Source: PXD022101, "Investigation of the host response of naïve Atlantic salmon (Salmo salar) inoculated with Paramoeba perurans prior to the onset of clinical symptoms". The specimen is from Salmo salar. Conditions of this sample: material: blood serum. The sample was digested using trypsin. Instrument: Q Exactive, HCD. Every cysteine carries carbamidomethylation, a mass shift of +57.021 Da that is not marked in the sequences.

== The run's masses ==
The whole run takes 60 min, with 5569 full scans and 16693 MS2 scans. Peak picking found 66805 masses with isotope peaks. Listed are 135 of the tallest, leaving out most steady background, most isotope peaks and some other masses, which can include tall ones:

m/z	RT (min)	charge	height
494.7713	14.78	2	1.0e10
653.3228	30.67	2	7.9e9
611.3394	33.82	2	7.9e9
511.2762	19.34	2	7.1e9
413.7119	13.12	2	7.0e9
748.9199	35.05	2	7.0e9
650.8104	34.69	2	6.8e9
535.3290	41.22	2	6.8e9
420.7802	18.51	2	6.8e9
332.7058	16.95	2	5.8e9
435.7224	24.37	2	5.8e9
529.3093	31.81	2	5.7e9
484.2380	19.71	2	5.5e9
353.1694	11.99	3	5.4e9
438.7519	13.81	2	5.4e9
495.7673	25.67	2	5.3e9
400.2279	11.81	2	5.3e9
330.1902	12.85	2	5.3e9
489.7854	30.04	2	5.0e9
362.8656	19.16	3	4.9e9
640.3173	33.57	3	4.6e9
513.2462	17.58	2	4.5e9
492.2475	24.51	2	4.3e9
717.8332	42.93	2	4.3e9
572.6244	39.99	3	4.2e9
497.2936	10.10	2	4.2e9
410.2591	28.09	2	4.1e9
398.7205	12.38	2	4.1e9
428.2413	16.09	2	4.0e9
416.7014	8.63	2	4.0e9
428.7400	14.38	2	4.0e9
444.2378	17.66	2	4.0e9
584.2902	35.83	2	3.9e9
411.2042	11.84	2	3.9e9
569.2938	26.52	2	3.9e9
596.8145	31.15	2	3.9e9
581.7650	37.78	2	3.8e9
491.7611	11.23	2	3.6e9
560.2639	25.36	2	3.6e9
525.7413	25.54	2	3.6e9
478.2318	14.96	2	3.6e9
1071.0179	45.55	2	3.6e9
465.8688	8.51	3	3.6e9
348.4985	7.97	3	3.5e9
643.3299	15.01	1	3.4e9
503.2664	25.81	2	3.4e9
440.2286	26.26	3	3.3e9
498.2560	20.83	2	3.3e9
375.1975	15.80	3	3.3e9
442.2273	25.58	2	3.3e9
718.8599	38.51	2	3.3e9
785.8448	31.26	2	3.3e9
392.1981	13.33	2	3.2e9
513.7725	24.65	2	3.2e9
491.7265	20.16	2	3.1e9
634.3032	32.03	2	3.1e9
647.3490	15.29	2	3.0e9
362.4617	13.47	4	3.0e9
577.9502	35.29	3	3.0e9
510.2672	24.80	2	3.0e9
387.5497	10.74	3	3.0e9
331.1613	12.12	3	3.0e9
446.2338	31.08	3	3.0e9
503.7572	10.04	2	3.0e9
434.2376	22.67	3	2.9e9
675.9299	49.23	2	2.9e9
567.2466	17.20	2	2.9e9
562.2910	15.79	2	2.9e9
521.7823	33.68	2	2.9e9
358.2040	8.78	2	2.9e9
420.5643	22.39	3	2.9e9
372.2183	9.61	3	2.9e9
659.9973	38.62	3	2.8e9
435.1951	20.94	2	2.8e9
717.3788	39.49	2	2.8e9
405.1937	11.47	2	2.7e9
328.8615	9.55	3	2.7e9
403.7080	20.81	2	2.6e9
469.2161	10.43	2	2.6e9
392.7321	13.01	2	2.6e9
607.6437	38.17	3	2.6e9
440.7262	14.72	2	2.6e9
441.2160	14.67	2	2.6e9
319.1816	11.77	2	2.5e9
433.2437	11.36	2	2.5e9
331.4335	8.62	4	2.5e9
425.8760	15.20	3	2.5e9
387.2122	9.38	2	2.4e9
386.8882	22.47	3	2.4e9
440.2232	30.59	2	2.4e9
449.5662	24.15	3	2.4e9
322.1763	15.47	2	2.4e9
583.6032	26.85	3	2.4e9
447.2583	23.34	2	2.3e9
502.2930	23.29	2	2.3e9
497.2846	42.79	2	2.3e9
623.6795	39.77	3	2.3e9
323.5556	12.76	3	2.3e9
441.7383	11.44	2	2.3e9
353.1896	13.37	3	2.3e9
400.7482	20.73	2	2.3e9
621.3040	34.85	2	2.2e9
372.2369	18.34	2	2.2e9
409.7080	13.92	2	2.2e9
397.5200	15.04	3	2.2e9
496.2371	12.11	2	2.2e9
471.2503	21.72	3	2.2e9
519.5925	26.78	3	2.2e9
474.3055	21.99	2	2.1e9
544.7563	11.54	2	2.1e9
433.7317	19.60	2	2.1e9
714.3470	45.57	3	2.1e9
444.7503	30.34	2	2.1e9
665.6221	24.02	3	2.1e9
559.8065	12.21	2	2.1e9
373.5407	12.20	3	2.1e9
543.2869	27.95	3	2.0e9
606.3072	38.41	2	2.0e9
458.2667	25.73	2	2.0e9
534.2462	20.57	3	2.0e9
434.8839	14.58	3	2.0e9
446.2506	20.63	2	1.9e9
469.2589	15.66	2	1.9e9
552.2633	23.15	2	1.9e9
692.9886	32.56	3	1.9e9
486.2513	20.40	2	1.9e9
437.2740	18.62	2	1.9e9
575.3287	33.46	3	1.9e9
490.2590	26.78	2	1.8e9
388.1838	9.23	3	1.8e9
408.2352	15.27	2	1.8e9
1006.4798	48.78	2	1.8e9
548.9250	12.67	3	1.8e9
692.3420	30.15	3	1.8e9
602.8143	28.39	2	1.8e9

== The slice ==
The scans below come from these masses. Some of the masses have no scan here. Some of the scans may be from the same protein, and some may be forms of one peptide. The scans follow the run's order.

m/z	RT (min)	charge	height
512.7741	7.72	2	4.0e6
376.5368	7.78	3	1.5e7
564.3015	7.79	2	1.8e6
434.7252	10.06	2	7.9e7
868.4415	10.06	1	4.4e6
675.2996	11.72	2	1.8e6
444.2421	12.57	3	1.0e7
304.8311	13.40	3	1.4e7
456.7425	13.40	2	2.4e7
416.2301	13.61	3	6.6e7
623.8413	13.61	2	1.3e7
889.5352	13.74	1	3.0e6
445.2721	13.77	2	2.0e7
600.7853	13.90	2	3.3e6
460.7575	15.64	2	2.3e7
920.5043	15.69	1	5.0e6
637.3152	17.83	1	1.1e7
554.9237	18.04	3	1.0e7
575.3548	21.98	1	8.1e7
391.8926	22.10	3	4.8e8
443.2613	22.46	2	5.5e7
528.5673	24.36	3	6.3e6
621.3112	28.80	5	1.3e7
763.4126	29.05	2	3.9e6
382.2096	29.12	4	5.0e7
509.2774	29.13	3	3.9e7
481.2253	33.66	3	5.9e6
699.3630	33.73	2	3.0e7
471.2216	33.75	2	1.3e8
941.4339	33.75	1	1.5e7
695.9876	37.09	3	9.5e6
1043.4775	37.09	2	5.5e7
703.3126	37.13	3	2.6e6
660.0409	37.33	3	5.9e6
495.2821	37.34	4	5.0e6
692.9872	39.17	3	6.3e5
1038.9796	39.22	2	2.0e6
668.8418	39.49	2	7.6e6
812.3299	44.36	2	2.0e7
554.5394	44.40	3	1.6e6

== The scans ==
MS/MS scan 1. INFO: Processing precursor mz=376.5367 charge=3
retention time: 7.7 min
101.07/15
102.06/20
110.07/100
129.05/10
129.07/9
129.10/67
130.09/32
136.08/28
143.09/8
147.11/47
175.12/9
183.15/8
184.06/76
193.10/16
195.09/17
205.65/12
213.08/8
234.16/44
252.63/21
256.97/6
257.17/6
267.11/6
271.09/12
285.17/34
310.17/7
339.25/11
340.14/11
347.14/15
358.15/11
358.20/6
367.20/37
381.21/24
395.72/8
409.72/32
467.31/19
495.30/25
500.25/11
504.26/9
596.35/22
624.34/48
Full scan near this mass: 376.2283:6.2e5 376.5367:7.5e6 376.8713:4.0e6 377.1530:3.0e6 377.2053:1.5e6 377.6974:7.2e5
Call: GARPIEHGYK [99%]
Peak identities:
a2: 101.07
imm. E: 102.06
imm. H: 110.07
b2: 129.07
y1-18: 129.10
y1-17: 130.09
imm. Y: 136.08
b3^2: 143.09
y1: 147.11
internal HG: 195.09
y4^2: 252.63
a3: 257.17
internal EH: 267.11
b3: 285.17
y2: 310.17
internal HGY: 358.15
b7^2: 381.21
b8^2: 409.72
a5: 467.31
b5: 495.30
y4: 504.26
a6: 596.35
b6: 624.34

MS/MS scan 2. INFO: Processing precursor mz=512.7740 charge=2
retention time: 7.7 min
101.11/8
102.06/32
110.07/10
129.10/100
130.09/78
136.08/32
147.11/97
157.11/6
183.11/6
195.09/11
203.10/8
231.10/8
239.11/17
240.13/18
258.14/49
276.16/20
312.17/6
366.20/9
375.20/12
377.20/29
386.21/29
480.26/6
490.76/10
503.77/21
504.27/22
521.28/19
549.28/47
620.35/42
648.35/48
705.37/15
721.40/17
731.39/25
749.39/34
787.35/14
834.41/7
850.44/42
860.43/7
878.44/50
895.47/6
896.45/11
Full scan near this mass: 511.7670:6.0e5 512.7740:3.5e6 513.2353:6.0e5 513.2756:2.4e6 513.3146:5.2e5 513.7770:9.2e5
Call: RTQYVTEK [99%]
Peak identities:
imm. K: 101.11
imm. E: 102.06
y1-18: 129.10
y1-17: 130.09
imm. Y: 136.08
y1: 147.11
internal TE-28: 203.10
internal TE: 231.10
y2-18: 258.14
y2: 276.16
b6-18^2: 366.20
b6^2: 375.20
y3: 377.20
b3: 386.21
p-18^2: 503.77
p-17^2: 504.27
a4: 521.28
b4: 549.28
a5: 620.35
b5: 648.35
a6: 721.40
b6-18: 731.39
b6: 749.39
a7: 850.44
b7-18: 860.43
b7: 878.44

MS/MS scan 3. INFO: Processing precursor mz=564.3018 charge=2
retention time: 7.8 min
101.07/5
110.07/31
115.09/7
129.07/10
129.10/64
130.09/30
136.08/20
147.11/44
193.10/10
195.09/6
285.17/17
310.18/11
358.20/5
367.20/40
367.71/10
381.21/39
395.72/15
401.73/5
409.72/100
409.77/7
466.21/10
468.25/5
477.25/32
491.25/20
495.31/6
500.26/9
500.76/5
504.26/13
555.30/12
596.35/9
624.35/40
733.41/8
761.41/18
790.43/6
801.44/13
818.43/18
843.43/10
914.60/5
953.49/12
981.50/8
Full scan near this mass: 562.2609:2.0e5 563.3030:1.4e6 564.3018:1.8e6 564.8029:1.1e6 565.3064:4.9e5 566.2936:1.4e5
Same neutral mass as scan 1, in a different charge state and at about the same time. The peaks in common include scan 1's b3, b5, b6, b7^2, b8^2, y1, y2 and y4.
Call: GARPIEHGYK [99%]
Peak identities:
a2: 101.07
imm. H: 110.07
b2: 129.07
y1-18: 129.10
y1-17: 130.09
imm. Y: 136.08
y1: 147.11
internal HG: 195.09
b3: 285.17
y2: 310.18
y3: 367.20
b7^2: 381.21
b8^2: 409.72
internal PIEH: 477.25
b9^2: 491.25
b5: 495.31
y4: 504.26
p-18^2: 555.30
a6: 596.35
b6: 624.35
a7: 733.41
b7: 761.41
a8: 790.43
b8: 818.43
y7: 843.43
b9: 981.50

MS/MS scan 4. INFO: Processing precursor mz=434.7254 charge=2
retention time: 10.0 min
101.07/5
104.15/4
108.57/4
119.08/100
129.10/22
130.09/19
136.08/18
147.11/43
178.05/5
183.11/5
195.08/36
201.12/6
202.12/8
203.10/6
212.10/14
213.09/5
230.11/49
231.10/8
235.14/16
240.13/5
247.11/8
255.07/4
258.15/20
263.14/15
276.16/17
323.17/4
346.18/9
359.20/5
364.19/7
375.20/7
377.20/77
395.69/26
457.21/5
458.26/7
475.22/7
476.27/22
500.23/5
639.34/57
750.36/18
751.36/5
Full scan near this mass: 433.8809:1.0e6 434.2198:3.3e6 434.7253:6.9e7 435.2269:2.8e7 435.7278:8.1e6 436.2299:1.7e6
Relative to scan 2, this peptide measures about 156.10 Da lighter. The peaks in common include scan 2's y1, y2 and y3. Moved by the same mass: that scan's b3 to 230.11 (b2 here).
Call: TQYVTEK [99%]
Peak identities:
imm. Q: 101.07
y1-18: 129.10
y1-17: 130.09
imm. Y: 136.08
y1: 147.11
internal VT-18: 183.11
internal VT: 201.12
a2: 202.12
internal TE-28: 203.10
b2-18: 212.10
b2-17: 213.09
b2: 230.11
internal TE: 231.10
internal YV-28: 235.14
y2-18: 258.15
internal YV: 263.14
y2: 276.16
internal YVT-18: 346.18
y3-18: 359.20
internal YVT: 364.19
y6-18^2: 375.20
y3: 377.20
y4-18: 458.26
b4-17: 475.22
y4: 476.27
y5: 639.34
y6-17: 750.36

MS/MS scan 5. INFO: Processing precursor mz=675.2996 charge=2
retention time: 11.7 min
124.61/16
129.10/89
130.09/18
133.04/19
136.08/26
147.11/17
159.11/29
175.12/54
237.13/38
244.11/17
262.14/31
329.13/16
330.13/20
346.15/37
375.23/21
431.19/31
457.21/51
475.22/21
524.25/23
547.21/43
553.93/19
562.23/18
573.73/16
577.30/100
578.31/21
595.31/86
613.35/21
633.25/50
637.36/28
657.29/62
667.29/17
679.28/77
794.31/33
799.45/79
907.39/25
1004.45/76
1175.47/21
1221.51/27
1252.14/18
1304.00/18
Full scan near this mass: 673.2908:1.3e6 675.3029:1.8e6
Call: KGCPLDTGCGER [99%]
Peak identities:
imm. C(cam): 133.04
y1: 175.12
b3-17: 329.13
b3: 346.15
y6: 679.28
y7: 794.31
y8: 907.39
y9: 1004.45
b11: 1175.47
y11: 1221.51

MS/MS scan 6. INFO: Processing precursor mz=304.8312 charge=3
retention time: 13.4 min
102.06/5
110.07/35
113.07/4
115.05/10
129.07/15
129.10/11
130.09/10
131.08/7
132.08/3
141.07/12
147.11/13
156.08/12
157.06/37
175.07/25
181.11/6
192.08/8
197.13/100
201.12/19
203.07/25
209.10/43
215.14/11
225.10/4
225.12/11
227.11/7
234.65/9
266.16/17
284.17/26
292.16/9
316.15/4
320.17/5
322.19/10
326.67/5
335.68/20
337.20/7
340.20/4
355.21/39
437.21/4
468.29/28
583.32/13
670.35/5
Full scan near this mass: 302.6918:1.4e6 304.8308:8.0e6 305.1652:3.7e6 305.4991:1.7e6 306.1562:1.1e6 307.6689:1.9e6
Call: ELSDIAHK [99%]
Peak identities:
a1: 102.06
imm. H: 110.07
y1-18: 129.10
y1-17: 130.09
y1: 147.11
a2: 215.14
b2-18: 225.12
y4^2: 234.65
y2-18: 266.16
y2: 284.17
y5^2: 292.16
internal LSD: 316.15
internal IAH: 322.19
y6-18^2: 326.67
y6^2: 335.68
y3-18: 337.20
y3: 355.21
internal DIAH: 437.21
y4: 468.29
y5: 583.32
y6: 670.35

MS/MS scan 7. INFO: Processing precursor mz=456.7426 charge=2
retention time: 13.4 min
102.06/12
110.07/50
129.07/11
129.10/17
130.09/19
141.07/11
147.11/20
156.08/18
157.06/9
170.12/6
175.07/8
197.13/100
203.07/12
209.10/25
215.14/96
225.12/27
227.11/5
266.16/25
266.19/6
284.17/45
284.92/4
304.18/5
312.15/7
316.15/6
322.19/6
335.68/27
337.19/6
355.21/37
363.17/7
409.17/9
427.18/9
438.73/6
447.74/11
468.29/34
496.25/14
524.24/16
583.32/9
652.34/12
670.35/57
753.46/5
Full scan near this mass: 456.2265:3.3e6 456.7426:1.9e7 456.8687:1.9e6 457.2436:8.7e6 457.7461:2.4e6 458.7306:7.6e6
The same neutral mass as scan 6, in a different charge state and at about the same time. Shared peaks include that scan's y1, y2, y3, y4, y5, y6 and y6^2.
Call: ELSDIAHK [99%]
Peak identities:
a1: 102.06
imm. H: 110.07
y1-18: 129.10
y1-17: 130.09
y1: 147.11
internal SD-28: 175.07
internal SD: 203.07
internal AH: 209.10
a2: 215.14
b2-18: 225.12
y2-18: 266.16
y2: 284.17
b3-18: 312.15
internal LSD: 316.15
internal IAH: 322.19
y6^2: 335.68
y3: 355.21
b4-18: 427.18
p-18^2: 447.74
y4: 468.29
y5: 583.32
y6-18: 652.34
y6: 670.35

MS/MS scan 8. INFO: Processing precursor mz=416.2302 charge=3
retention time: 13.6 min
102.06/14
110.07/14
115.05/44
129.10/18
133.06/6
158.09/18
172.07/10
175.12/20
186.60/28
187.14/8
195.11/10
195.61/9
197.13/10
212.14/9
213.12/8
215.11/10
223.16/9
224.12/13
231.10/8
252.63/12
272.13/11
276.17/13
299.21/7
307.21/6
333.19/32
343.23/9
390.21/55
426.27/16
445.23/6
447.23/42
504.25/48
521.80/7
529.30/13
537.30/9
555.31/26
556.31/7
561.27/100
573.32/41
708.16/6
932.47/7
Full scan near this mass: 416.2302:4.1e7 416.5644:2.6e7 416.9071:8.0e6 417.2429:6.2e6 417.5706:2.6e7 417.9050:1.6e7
Call: KTITELGGGGGTR [99%]
Peak identities:
imm. E: 102.06
internal GG: 115.05
y1-17: 158.09
internal GGG: 172.07
y1: 175.12
y4-18^2: 186.60
y4^2: 195.61
b2-18: 212.14
b2-17: 213.12
y5-18^2: 215.11
y5^2: 224.12
internal TE: 231.10
y6^2: 252.63
y7-18^2: 272.13
y2: 276.17
y3: 333.19
b3: 343.23
y4: 390.21
b4-18: 426.27
internal TITE: 445.23
y5: 447.23
y6: 504.25
b5-18: 555.31
y7: 561.27
b5: 573.32

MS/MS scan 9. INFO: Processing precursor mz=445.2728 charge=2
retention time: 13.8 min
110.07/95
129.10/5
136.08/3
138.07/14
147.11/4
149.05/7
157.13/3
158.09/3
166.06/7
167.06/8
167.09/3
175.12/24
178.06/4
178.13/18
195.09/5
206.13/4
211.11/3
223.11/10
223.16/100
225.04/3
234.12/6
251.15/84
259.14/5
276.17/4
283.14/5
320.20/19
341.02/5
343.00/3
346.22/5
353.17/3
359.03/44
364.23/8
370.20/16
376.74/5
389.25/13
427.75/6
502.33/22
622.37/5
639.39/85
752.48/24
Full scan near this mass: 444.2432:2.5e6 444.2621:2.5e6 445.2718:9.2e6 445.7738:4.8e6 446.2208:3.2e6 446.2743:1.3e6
Call: HLHILTR [99%]
Peak identities:
imm. H: 110.07
y1-17: 158.09
y1: 175.12
a2: 223.16
b2: 251.15
y2-17: 259.14
y2: 276.17
y5^2: 320.20
internal LHI: 364.23
b3-18: 370.20
y6^2: 376.74
y3: 389.25
y4: 502.33
y5-17: 622.37
y5: 639.39
y6: 752.48

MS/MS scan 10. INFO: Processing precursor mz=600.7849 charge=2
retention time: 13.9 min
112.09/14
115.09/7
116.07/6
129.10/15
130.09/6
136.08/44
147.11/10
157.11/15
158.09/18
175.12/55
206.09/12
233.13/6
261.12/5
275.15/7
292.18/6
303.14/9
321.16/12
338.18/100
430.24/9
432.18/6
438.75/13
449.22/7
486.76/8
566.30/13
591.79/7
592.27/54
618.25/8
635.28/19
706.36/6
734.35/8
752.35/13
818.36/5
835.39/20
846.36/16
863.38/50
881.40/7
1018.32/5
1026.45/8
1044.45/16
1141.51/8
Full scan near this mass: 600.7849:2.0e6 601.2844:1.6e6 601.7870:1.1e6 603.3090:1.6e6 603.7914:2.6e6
Call: RYEGEVEYR [99%]
Peak identities:
imm. R-17: 112.09
imm. Y: 136.08
y1-18: 157.11
y1-17: 158.09
y1: 175.12
a2: 292.18
b2-17: 303.14
y2-17: 321.16
y2: 338.18
b3-17: 432.18
b3: 449.22
y4: 566.30
p-18^2: 591.79
p-17^2: 592.27
b5-17: 618.25
b5: 635.28
a6: 706.36
b6: 734.35
y6: 752.35
a7: 835.39
b7-17: 846.36
b7: 863.38
y7: 881.40
b8: 1026.45
y8: 1044.45

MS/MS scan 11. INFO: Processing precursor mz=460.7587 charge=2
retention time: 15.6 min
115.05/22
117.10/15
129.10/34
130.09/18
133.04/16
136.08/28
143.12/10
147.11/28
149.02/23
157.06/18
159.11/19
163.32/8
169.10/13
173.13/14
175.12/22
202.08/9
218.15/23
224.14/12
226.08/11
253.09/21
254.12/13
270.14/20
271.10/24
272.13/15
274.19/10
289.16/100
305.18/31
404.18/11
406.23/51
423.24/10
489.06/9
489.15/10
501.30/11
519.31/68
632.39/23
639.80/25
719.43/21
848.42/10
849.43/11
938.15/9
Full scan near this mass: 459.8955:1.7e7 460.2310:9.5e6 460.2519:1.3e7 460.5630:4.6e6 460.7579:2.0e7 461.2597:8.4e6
Call: GGSSILTSAK [90%]
Peak identities:
b2: 115.05
y1-18: 129.10
y1-17: 130.09
y1: 147.11
b3: 202.08
y2: 218.15
b4-18: 271.10
y3: 305.18
y4: 406.23
y9-18^2: 423.24
y5-18: 501.30
y5: 519.31
y6: 632.39
y7: 719.43

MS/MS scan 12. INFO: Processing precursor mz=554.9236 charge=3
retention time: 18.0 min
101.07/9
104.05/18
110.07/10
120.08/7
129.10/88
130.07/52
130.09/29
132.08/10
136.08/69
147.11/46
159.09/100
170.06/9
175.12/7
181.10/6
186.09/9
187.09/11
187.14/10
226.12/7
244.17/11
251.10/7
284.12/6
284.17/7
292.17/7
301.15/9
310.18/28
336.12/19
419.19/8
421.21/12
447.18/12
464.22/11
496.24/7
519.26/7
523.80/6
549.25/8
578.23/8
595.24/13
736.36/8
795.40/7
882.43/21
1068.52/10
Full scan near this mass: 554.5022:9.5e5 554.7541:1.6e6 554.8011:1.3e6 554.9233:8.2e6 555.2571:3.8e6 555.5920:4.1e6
Call: KGDYMWSNNKEYK [99%]
Peak identities:
imm. M: 104.05
y1-18: 129.10
y1-17: 130.09
imm. Y: 136.08
y1: 147.11
imm. W: 159.09
b3-17: 284.12
y2-18: 292.17
b3: 301.15
y2: 310.18
internal GDY: 336.12
y3-18: 421.21
b4-17: 447.18
b4: 464.22
p-17^3: 549.25
b5-17: 578.23
b5: 595.24
y6: 795.40
y7: 882.43
y8: 1068.52

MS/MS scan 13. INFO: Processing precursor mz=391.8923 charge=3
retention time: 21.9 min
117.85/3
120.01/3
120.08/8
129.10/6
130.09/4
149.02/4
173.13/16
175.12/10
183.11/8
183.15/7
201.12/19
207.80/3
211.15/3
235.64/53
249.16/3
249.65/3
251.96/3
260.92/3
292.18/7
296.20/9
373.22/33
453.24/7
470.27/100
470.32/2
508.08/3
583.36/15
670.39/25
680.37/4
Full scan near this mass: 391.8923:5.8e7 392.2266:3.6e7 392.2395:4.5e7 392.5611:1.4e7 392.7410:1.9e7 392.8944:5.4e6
Call: no peptide assigned

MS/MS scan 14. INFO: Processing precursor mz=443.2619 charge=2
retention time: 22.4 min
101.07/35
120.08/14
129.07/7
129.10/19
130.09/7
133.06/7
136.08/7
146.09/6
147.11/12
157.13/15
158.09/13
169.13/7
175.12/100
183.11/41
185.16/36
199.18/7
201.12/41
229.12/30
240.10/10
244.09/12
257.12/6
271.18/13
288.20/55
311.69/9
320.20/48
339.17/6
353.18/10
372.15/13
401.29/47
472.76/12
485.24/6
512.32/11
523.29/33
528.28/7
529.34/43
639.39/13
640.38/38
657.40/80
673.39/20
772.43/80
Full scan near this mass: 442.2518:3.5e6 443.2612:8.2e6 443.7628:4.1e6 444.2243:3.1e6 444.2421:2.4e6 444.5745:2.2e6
Call: LDQQLLR [99%]
Peak identities:
imm. Q: 101.07
y1-17: 158.09
y1: 175.12
a2: 201.12
b2: 229.12
internal DQ: 244.09
internal QQ: 257.12
y2-17: 271.18
y2: 288.20
b3-18: 339.17
internal DQQ: 372.15
y3: 401.29
b4: 485.24
y4-17: 512.32
y4: 529.34
y5-17: 640.38
y5: 657.40
y6: 772.43

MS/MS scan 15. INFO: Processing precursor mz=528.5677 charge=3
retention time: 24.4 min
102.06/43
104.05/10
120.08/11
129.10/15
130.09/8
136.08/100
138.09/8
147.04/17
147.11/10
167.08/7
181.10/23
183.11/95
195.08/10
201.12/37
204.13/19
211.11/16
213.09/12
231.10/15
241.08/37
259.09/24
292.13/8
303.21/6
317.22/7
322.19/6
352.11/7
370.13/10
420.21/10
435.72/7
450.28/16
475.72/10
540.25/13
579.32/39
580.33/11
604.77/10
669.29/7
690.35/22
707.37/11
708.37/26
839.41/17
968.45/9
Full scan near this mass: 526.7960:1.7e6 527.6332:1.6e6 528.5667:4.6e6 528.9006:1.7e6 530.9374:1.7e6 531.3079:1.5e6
Call: EVEEEEMEEFRK [99%]
Peak identities:
a1: 102.06
imm. M: 104.05
imm. F: 120.08
y1-18: 129.10
y1-17: 130.09
y1: 147.11
a2: 201.12
b2-18: 211.11
internal EE-28: 231.10
internal EE-18: 241.08
internal EE: 259.09
y2: 303.21
y6^2: 420.21
y3: 450.28
y7-18^2: 475.72
y8-18^2: 540.25
y4: 579.32
y9-18^2: 604.77
y10-18^2: 669.29
y5-18: 690.35
y5: 708.37
y6: 839.41
y7: 968.45

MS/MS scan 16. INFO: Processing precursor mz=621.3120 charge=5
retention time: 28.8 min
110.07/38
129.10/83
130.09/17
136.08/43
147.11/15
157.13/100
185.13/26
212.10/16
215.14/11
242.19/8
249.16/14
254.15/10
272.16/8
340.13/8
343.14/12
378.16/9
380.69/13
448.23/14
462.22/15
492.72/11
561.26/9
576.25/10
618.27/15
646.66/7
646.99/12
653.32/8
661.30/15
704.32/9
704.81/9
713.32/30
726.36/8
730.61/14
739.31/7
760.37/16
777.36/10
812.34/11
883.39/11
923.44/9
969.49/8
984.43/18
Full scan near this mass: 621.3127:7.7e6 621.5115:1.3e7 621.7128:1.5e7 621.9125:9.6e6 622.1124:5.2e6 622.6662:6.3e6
Call: ALSDHHVYLEGTLLKPNMVTAGHSCSHK [99%]
Peak identities:
imm. H: 110.07
y1-18: 129.10
y1-17: 130.09
imm. Y: 136.08
y1: 147.11
a2: 157.13
b2: 185.13
internal PN: 212.10
internal TL: 215.14
internal LK: 242.19
b3-18: 254.15
b3: 272.16
internal SDH: 340.13
internal PNM: 343.14
y6^2: 378.16
b7^2: 380.69
b8^2: 462.22
y9^2: 492.72
y5: 618.27
y18^3: 646.66
y18^3 isotope: 646.99
b12-18^2: 653.32
b6: 661.30
y13-18^2: 704.32
y13-17^2: 704.81
y13^2: 713.32
b7: 760.37
y14^2: 777.36
y7: 812.34
y8: 883.39
b8: 923.44
y18^2: 969.49
y9: 984.43

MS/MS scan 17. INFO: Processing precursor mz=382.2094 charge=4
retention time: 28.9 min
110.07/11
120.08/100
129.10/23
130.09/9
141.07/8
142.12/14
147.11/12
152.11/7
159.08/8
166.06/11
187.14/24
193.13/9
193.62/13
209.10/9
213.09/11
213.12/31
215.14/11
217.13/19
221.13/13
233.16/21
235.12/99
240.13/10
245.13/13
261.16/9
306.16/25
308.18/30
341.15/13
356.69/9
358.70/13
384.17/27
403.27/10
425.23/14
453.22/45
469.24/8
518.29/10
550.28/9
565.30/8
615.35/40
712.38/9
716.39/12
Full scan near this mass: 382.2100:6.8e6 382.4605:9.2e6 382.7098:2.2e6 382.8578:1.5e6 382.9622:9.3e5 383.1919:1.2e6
Call: PHAFPFLTPDQKK [99%]
Peak identities:
imm. H: 110.07
imm. F: 120.08
y1-18: 129.10
y1-17: 130.09
y1: 147.11
internal LT-28: 187.14
y3-17^2: 193.62
internal HA: 209.10
internal PD: 213.09
internal LT: 215.14
internal FP-28: 217.13
internal FL-28: 233.16
b2: 235.12
internal FP: 245.13
internal FL: 261.16
b3: 306.16
y5^2: 308.18
internal PDQ: 341.15
y6^2: 358.70
y3: 403.27
a4: 425.23
b4: 453.22
internal PDQK: 469.24
y4: 518.29
b5: 550.28
y5: 615.35
y6: 716.39

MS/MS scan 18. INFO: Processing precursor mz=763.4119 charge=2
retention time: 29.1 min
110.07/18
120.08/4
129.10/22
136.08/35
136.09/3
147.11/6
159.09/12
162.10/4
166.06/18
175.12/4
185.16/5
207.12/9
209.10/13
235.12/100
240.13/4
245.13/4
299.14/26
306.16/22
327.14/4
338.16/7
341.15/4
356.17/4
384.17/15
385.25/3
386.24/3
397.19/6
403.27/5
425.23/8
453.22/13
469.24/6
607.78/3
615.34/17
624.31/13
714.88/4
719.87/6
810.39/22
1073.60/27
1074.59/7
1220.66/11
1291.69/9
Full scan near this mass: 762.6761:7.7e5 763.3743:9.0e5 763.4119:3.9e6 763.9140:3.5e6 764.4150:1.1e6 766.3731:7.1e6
Same neutral mass as scan 17, in a different charge state and at about the same time. Shared peaks include that scan's b2, b3, b4, y1, y3 and y5.
Call: PHAFPFLTPDQKK [99%]
Peak identities:
imm. H: 110.07
imm. F: 120.08
y1-18: 129.10
y1: 147.11
a2: 207.12
internal HA: 209.10
b2: 235.12
internal FP: 245.13
b3: 306.16
internal PDQ: 341.15
internal HAF: 356.17
y3-18: 385.25
y3-17: 386.24
y3: 403.27
a4: 425.23
b4: 453.22
internal PDQK: 469.24
y5: 615.34
y12^2: 714.88
y9: 1073.60
y10: 1220.66
y11: 1291.69

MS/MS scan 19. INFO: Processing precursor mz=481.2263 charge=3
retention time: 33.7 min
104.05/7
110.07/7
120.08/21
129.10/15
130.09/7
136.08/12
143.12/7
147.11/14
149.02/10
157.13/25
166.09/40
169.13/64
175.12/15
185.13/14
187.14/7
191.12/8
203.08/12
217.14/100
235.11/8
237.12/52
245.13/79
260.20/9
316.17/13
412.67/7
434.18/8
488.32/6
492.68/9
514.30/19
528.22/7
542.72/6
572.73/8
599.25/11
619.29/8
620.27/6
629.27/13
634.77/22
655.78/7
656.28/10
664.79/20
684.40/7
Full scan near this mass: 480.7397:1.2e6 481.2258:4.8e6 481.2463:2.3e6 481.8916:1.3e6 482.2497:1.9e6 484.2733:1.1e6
Call: LAIMENCNVLAR plus a calcium ion in place of two protons (+37.947 Da), site not determined [40%]; else another sequence or form [60%]
Peak identities:
imm. M: 104.05
a2: 157.13
y1: 175.12
b2: 185.13
y9^2: 572.73
y10-18^2: 620.27
y10^2: 629.27
y11-18^2: 655.78
y11-17^2: 656.28
y11^2: 664.79

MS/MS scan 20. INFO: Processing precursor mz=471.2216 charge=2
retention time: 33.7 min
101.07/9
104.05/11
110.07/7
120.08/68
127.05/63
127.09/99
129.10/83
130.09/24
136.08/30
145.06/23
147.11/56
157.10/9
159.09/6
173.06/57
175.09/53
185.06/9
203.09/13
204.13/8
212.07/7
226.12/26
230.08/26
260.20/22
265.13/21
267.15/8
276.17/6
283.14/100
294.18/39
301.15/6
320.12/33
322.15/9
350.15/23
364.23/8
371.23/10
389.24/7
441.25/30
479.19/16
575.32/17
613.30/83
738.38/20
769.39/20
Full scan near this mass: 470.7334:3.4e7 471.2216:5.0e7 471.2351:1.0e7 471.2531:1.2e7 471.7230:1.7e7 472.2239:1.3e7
Call: GDGVGDFFK [99%]
Peak identities:
imm. F: 120.08
y1-18: 129.10
y1-17: 130.09
a2: 145.06
y1: 147.11
b2: 173.06
b3-18: 212.07
b3: 230.08
y2-18: 276.17
y2: 294.18
internal GDF: 320.12
y3: 441.25
y5: 613.30
y7: 769.39

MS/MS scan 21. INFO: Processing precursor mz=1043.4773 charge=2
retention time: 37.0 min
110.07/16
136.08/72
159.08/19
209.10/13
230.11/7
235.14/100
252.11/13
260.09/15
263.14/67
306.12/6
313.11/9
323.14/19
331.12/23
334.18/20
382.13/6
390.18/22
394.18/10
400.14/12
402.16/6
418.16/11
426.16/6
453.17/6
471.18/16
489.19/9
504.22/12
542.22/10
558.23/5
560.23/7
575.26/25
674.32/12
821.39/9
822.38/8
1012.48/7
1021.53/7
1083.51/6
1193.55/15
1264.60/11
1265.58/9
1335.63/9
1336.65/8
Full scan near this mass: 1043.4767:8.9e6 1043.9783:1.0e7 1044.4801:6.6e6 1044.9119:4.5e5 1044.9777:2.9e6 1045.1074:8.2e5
Call: YVASGDSAAAGDSLFVANHAY [99%]
Peak identities:
imm. H: 110.07
imm. Y: 136.08
internal AS: 159.08
internal HA: 209.10
internal SAA: 230.11
a2: 235.14
internal NH: 252.11
internal SGD: 260.09
b2: 263.14
internal ANH: 323.14
internal ASGD: 331.12
b3: 334.18
y3: 390.18
internal ANHA: 394.18
y4: 504.22
y5-17: 558.23
y5: 575.26
y6: 674.32
y7: 821.39
y11: 1193.55
y12: 1264.60
y13: 1335.63

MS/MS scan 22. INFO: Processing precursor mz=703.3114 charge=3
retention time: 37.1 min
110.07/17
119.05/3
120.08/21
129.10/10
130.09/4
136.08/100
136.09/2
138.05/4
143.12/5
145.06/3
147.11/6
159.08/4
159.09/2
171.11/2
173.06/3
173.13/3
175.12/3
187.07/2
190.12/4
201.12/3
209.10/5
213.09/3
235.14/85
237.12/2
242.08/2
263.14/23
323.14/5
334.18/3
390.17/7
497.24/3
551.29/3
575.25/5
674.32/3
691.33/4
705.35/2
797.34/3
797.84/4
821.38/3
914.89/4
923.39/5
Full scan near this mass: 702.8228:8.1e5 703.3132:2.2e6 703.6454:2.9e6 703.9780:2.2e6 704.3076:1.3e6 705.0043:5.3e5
Call: YVASGDSAAAGDSLFVANHAY, carrying a sodium ion in place of a proton (+21.982 Da) at an undetermined site [40%]; else another sequence or form [60%]
Peak identities:
imm. H: 110.07
imm. F: 120.08
imm. Y: 136.08
internal VA-28: 143.12
internal SG: 145.06
internal AS: 159.08
internal VA: 171.11
internal GD: 173.06
internal SL-28: 173.13
internal SL: 201.12
internal HA: 209.10
a2: 235.14
b2: 263.14
internal ANH: 323.14
b3: 334.18
y3: 390.17
y5: 575.25
y6: 674.32
y7: 821.38
y19-17^2: 914.89
y19^2: 923.39

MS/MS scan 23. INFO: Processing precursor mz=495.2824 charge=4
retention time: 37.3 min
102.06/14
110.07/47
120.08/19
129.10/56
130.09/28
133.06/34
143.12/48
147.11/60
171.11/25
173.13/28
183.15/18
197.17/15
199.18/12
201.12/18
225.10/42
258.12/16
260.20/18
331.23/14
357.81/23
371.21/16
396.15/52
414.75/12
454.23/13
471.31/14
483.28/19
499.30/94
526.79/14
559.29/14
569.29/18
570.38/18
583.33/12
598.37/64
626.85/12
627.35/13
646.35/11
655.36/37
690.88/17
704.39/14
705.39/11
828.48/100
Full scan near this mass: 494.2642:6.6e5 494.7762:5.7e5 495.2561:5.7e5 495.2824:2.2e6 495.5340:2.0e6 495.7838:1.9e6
Call: KWALVAGSLSHPASLEALK [99%]
Peak identities:
imm. E: 102.06
imm. H: 110.07
y1-18: 129.10
y1-17: 130.09
internal VA-28: 143.12
y1: 147.11
internal VA: 171.11
internal SL-28: 173.13
internal SL: 201.12
internal SH: 225.10
internal WA: 258.12
y2: 260.20
y3: 331.23
internal WAL: 371.21
y8^2: 414.75
a4: 471.31
y9^2: 483.28
b4: 499.30
y10^2: 526.79
internal PASLEA: 569.29
a5: 570.38
y11^2: 583.33
b5: 598.37
y12^2: 626.85
y12^2 isotope: 627.35
y13-18^2: 646.35
y13^2: 655.36
y14^2: 690.88
y8: 828.48

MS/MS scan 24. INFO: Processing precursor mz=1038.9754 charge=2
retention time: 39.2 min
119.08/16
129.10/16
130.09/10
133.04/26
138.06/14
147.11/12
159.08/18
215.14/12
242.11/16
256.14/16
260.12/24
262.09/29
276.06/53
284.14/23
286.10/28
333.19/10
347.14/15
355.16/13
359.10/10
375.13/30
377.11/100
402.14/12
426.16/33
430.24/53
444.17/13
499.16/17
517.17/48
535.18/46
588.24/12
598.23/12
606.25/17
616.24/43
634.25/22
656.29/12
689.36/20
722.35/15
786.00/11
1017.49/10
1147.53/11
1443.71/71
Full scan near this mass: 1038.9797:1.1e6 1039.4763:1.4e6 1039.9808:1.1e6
Call: SATCDVPSLENDVTGTPWK [99%]
Peak identities:
y1-18: 129.10
y1-17: 130.09
imm. C(cam): 133.04
y1: 147.11
b2: 159.08
b3-18: 242.11
internal PW-28: 256.14
b3: 260.12
internal TC: 262.09
internal CD: 276.06
internal PW: 284.14
y2: 333.19
internal CDV: 375.13
internal TCD: 377.11
b4-18: 402.14
y3: 430.24
b5-18: 517.17
b5: 535.18
a6: 606.25
b6-18: 616.24
b6: 634.25
internal PSLEND: 656.29
y6: 689.36
y13^2: 722.35
y9: 1017.49
y13: 1443.71

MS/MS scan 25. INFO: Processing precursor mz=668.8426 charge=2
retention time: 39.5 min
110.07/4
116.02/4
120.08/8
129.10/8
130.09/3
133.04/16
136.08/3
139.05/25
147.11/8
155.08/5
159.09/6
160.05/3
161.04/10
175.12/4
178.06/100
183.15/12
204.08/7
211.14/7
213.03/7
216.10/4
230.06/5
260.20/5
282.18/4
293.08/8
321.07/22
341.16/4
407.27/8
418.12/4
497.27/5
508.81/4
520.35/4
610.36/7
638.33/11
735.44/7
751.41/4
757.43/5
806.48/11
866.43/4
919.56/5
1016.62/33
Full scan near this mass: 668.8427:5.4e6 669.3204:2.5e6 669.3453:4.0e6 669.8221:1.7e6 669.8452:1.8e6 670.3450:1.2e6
Call: CCPLASQIFLK [99%]
Peak identities:
imm. F: 120.08
y1-18: 129.10
y1-17: 130.09
a1: 133.04
y1: 147.11
y2: 260.20
internal PLA: 282.18
a2: 293.08
b2: 321.07
y3: 407.27
b3: 418.12
internal PLASQ: 497.27
y9^2: 508.81
y4: 520.35
internal PLASQI: 610.36
y6: 735.44
y7: 806.48
y8: 919.56
y9: 1016.62
Further peaks fit a co-eluting peptide: GPWMDLPGPPDR, charge 2, m/z 669.32; its peaks: b2 155.08, y1 175.12, b3 341.16, y6 638.33, y7 751.41, y8 866.43

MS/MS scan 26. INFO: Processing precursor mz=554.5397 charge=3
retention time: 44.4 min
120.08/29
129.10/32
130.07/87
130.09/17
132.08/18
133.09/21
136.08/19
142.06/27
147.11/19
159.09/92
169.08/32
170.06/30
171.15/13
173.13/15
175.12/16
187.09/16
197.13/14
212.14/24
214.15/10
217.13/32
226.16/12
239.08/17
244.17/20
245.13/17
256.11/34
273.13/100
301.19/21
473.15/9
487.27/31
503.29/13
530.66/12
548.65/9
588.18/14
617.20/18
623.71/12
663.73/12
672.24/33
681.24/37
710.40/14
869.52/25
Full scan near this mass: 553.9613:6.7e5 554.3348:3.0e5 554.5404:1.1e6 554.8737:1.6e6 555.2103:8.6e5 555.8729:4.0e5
Call: NWPFCSDDDWGPK + a calcium ion in place of two protons (+37.947 Da) (site open) [40%]; else another sequence or form [60%]
Peak identities:
imm. F: 120.08
y1-18: 129.10
y1-17: 130.09
y1: 147.11
imm. W: 159.09
internal PF-28: 217.13
y2-18: 226.16
y2: 244.17
internal PF: 245.13
a2: 273.13
y3: 301.19
y4: 487.27
y10-18^2: 623.71
y11-18^2: 672.24
y11^2: 681.24

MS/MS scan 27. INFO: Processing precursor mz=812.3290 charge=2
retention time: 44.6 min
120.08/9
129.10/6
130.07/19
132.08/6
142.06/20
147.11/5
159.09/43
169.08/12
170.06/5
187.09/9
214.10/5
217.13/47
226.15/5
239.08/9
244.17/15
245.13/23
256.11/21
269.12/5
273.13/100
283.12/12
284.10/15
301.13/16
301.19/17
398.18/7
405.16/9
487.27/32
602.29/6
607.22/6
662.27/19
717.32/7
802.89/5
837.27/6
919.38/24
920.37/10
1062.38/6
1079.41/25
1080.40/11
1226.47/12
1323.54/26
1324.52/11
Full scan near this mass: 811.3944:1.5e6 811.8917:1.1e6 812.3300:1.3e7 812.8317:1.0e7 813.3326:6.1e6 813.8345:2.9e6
Call: NWPFCSDDDWGPK [99%]
Peak identities:
imm. F: 120.08
y1-18: 129.10
y1: 147.11
imm. W: 159.09
internal PF-28: 217.13
y2-18: 226.15
y2: 244.17
internal PF: 245.13
a2: 273.13
b2-18: 283.12
b2-17: 284.10
b2: 301.13
y3: 301.19
b3: 398.18
internal PFC: 405.16
y4: 487.27
y5: 602.29
internal PFCSD: 607.22
y11^2: 662.27
y6: 717.32
y8: 919.38
y9-17: 1062.38
y9: 1079.41
y10: 1226.47
y11: 1323.54

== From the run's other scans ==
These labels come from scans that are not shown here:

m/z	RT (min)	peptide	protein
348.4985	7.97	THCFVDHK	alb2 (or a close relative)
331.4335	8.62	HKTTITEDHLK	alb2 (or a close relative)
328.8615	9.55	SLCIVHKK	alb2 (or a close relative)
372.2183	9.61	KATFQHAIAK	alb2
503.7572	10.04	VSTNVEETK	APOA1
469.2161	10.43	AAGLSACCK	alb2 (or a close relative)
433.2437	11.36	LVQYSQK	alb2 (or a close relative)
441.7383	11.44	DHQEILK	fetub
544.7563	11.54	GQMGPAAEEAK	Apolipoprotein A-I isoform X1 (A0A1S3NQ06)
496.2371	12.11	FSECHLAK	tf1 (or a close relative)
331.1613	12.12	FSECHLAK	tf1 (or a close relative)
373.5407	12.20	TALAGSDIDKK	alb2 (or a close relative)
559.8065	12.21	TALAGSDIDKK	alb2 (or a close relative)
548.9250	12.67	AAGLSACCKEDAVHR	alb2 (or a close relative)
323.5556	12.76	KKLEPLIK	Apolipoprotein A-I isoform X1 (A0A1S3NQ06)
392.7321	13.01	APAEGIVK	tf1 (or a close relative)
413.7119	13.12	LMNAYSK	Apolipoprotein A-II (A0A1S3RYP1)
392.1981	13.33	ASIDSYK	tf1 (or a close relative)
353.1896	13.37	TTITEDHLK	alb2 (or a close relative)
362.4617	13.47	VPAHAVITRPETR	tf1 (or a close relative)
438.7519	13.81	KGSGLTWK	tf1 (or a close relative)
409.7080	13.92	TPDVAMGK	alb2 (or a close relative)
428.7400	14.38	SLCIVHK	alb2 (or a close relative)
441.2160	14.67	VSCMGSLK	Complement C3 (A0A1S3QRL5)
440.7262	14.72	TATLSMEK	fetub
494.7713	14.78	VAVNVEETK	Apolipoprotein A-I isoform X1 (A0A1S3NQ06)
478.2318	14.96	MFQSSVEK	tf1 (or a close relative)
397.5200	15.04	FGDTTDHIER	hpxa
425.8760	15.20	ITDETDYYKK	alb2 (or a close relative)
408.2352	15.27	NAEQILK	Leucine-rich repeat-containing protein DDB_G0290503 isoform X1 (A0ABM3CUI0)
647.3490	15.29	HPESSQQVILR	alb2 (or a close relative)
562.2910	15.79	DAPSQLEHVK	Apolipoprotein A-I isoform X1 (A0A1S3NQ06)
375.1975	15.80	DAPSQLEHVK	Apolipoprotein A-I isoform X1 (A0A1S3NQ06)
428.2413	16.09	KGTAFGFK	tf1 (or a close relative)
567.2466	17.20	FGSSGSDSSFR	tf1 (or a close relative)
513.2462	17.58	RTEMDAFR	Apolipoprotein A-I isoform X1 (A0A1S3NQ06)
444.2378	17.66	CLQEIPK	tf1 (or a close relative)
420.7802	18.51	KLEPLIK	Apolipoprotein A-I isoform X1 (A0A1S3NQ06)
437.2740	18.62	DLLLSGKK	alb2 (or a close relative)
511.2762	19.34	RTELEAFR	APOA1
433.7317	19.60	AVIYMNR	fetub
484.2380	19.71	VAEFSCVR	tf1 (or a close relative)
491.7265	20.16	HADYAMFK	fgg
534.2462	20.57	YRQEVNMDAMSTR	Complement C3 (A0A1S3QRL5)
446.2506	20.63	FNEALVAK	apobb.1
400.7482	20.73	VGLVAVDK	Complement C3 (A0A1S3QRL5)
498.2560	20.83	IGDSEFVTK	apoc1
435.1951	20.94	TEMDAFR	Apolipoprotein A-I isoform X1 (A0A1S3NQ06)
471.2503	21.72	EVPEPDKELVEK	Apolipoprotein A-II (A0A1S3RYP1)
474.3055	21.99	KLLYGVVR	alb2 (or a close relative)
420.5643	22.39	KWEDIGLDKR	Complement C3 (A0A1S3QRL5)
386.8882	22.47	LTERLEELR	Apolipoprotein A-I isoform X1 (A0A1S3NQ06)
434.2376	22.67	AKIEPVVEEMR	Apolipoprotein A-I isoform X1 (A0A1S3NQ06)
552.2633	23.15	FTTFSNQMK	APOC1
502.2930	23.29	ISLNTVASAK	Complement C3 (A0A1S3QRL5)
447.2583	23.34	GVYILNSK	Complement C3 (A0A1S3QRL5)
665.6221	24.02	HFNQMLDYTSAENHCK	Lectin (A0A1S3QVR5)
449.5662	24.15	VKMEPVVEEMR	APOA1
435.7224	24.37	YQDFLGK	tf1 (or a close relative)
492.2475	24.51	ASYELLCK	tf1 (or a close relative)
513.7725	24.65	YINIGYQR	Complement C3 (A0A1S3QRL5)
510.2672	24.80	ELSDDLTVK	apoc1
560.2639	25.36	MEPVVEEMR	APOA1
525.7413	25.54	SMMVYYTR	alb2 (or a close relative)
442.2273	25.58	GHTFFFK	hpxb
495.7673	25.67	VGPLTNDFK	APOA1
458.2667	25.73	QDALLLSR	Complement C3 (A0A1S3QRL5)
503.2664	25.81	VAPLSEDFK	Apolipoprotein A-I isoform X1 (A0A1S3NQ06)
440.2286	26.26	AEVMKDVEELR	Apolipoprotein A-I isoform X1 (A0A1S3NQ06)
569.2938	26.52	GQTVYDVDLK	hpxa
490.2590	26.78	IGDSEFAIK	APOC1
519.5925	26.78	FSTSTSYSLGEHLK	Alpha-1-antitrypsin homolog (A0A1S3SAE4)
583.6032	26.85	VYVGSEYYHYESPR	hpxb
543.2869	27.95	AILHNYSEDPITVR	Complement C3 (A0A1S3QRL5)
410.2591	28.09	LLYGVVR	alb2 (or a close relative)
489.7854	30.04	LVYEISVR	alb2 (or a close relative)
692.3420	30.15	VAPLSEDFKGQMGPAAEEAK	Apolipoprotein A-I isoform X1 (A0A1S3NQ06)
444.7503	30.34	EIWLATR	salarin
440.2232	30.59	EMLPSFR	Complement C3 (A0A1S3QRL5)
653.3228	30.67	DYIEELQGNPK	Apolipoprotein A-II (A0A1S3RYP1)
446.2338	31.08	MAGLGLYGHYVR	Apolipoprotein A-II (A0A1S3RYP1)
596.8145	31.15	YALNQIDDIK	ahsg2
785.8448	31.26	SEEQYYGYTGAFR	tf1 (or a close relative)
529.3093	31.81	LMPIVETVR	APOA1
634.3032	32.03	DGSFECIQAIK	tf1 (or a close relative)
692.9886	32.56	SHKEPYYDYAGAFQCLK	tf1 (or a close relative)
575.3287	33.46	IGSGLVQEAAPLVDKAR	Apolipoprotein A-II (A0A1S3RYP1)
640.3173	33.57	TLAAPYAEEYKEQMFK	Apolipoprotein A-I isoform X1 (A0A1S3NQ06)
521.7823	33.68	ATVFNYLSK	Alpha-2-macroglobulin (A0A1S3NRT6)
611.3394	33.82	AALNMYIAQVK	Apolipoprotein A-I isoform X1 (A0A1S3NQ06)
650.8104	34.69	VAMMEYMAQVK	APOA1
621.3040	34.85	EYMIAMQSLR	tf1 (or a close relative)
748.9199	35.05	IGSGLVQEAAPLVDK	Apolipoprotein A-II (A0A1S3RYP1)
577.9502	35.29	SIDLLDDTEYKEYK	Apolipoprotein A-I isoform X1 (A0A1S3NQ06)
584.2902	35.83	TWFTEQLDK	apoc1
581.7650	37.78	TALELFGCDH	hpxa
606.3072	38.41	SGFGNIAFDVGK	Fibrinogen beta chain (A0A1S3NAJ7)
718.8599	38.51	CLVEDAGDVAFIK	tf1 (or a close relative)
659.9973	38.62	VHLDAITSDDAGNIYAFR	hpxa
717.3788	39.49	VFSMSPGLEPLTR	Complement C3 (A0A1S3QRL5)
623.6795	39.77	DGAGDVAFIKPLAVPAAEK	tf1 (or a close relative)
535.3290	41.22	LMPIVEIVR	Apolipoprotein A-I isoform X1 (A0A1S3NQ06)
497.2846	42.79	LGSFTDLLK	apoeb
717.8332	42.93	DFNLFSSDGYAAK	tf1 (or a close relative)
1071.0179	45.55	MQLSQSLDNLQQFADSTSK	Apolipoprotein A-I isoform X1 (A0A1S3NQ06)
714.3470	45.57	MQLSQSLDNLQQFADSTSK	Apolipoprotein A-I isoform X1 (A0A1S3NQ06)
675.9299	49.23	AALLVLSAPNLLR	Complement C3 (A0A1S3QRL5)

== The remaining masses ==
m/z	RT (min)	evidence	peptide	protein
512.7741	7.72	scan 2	RTQYVTEK	Fructose-bisphosphate aldolase A (B5DGM7)
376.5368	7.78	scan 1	GARPIEHGYK	fga
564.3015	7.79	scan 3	GARPIEHGYK	fga
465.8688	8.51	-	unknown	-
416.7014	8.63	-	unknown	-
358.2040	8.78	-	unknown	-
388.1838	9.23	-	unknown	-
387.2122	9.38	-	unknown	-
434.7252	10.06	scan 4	TQYVTEK	Fructose-bisphosphate aldolase A (B5DGM7)
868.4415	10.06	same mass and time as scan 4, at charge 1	TQYVTEK	Fructose-bisphosphate aldolase A (B5DGM7)
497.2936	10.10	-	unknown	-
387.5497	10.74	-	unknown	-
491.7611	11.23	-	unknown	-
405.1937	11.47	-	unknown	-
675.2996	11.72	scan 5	KGCPLDTGCGER	c7b
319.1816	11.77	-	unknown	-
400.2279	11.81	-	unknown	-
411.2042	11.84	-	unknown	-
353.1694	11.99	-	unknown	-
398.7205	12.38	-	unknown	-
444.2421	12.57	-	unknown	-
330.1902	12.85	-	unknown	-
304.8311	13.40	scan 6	ELSDIAHK	a variant or close relative of Fructose-bisphosphate aldolase A (B5DGM7)
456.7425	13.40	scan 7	ELSDIAHK	a variant or close relative of Fructose-bisphosphate aldolase A (B5DGM7)
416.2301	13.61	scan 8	KTITELGGGGGTR	fga
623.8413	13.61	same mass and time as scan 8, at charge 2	KTITELGGGGGTR	fga
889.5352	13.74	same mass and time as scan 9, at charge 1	HLHILTR	fga
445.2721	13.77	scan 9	HLHILTR	fga
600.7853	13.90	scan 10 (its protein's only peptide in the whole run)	RYEGEVEYR	fxyd5a (rests on one peptide)
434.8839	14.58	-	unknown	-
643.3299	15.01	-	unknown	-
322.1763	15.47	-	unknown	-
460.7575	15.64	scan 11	GGSSILTSAK	fga
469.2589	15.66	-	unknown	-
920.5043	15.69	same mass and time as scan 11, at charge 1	GGSSILTSAK	fga
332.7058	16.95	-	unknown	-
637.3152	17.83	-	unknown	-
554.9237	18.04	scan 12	KGDYMWSNNKEYK	Mannose-specific lectin (A0A1S3QW80)
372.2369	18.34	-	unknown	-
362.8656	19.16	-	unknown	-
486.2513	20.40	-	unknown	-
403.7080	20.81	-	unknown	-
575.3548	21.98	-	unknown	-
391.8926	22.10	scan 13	unknown	-
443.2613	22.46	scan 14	LDQQLLR	Apolipoprotein M (A0A1S3Q781)
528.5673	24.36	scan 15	EVEEEEMEEFRK	Apolipoprotein M (A0A1S3Q781)
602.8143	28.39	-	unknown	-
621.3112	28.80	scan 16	ALSDHHVYLEGTLLKPNMVTAGHSCSHK	Fructose-bisphosphate aldolase A (B5DGM7)
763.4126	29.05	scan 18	PHAFPFLTPDQKK	Fructose-bisphosphate aldolase A (B5DGM7)
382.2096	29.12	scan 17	PHAFPFLTPDQKK	Fructose-bisphosphate aldolase A (B5DGM7)
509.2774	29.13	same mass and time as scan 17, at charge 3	PHAFPFLTPDQKK	Fructose-bisphosphate aldolase A (B5DGM7)
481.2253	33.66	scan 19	LAIMENCNVLAR and a calcium ion in place of two protons (+37.947 Da), position not fixed by the fragments (only a guess)	Fructose-bisphosphate aldolase A (B5DGM7), if the peptide is right
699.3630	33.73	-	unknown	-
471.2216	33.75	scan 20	GDGVGDFFK	fga
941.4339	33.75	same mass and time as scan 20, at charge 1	GDGVGDFFK	fga
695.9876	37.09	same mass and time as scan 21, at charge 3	YVASGDSAAAGDSLFVANHAY	Fructose-bisphosphate aldolase A (B5DGM7)
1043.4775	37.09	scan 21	YVASGDSAAAGDSLFVANHAY	Fructose-bisphosphate aldolase A (B5DGM7)
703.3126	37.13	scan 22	YVASGDSAAAGDSLFVANHAY with a sodium ion in place of a proton (+21.982 Da); the site is not settled (only a guess)	Fructose-bisphosphate aldolase A (B5DGM7), if the peptide is right
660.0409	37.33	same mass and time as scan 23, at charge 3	KWALVAGSLSHPASLEALK	Apolipoprotein M (A0A1S3Q781)
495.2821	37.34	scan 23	KWALVAGSLSHPASLEALK	Apolipoprotein M (A0A1S3Q781)
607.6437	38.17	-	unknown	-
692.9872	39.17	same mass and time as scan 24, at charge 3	SATCDVPSLENDVTGTPWK	c7b
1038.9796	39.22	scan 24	SATCDVPSLENDVTGTPWK	c7b
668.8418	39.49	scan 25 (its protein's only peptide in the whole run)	CCPLASQIFLK	Dorsalin-1 (A0A1S3LUZ4) (rests on one peptide)
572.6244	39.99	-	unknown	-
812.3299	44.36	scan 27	NWPFCSDDDWGPK	fga
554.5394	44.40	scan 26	NWPFCSDDDWGPK, carrying a calcium ion in place of two protons (+37.947 Da) at an undetermined site (only a guess)	fga, if the peptide is right
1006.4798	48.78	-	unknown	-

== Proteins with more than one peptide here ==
- Scans 1, 3, 8, 9, 11, 20 and 27: 6 peptides of Fibrinogen alpha chain isoform X1 (fga, A0A1S3SBW9). These scans cover residues 30-39, 48-60, 304-325, 432-441 and 580-586 of its 740 residues. Scan 26 may belong here too.
- Scans 2, 4, 6, 7, 16, 17, 18 and 21: 6 peptides of Fructose-bisphosphate aldolase A (B5DGM7) or of its close relatives. Scans 19 and 22 may belong here too.
- Scans 5 and 24: 2 peptides of Complement component C7 (c7b, A0A1S3LH18). These scans cover residues 79-90 and 617-635 of its 812 residues.
- Scans 14, 15 and 23: 3 peptides of Apolipoprotein M (LOC106589901, A0A1S3Q781). These scans cover residues 38-63 and 167-178 of its 207 residues.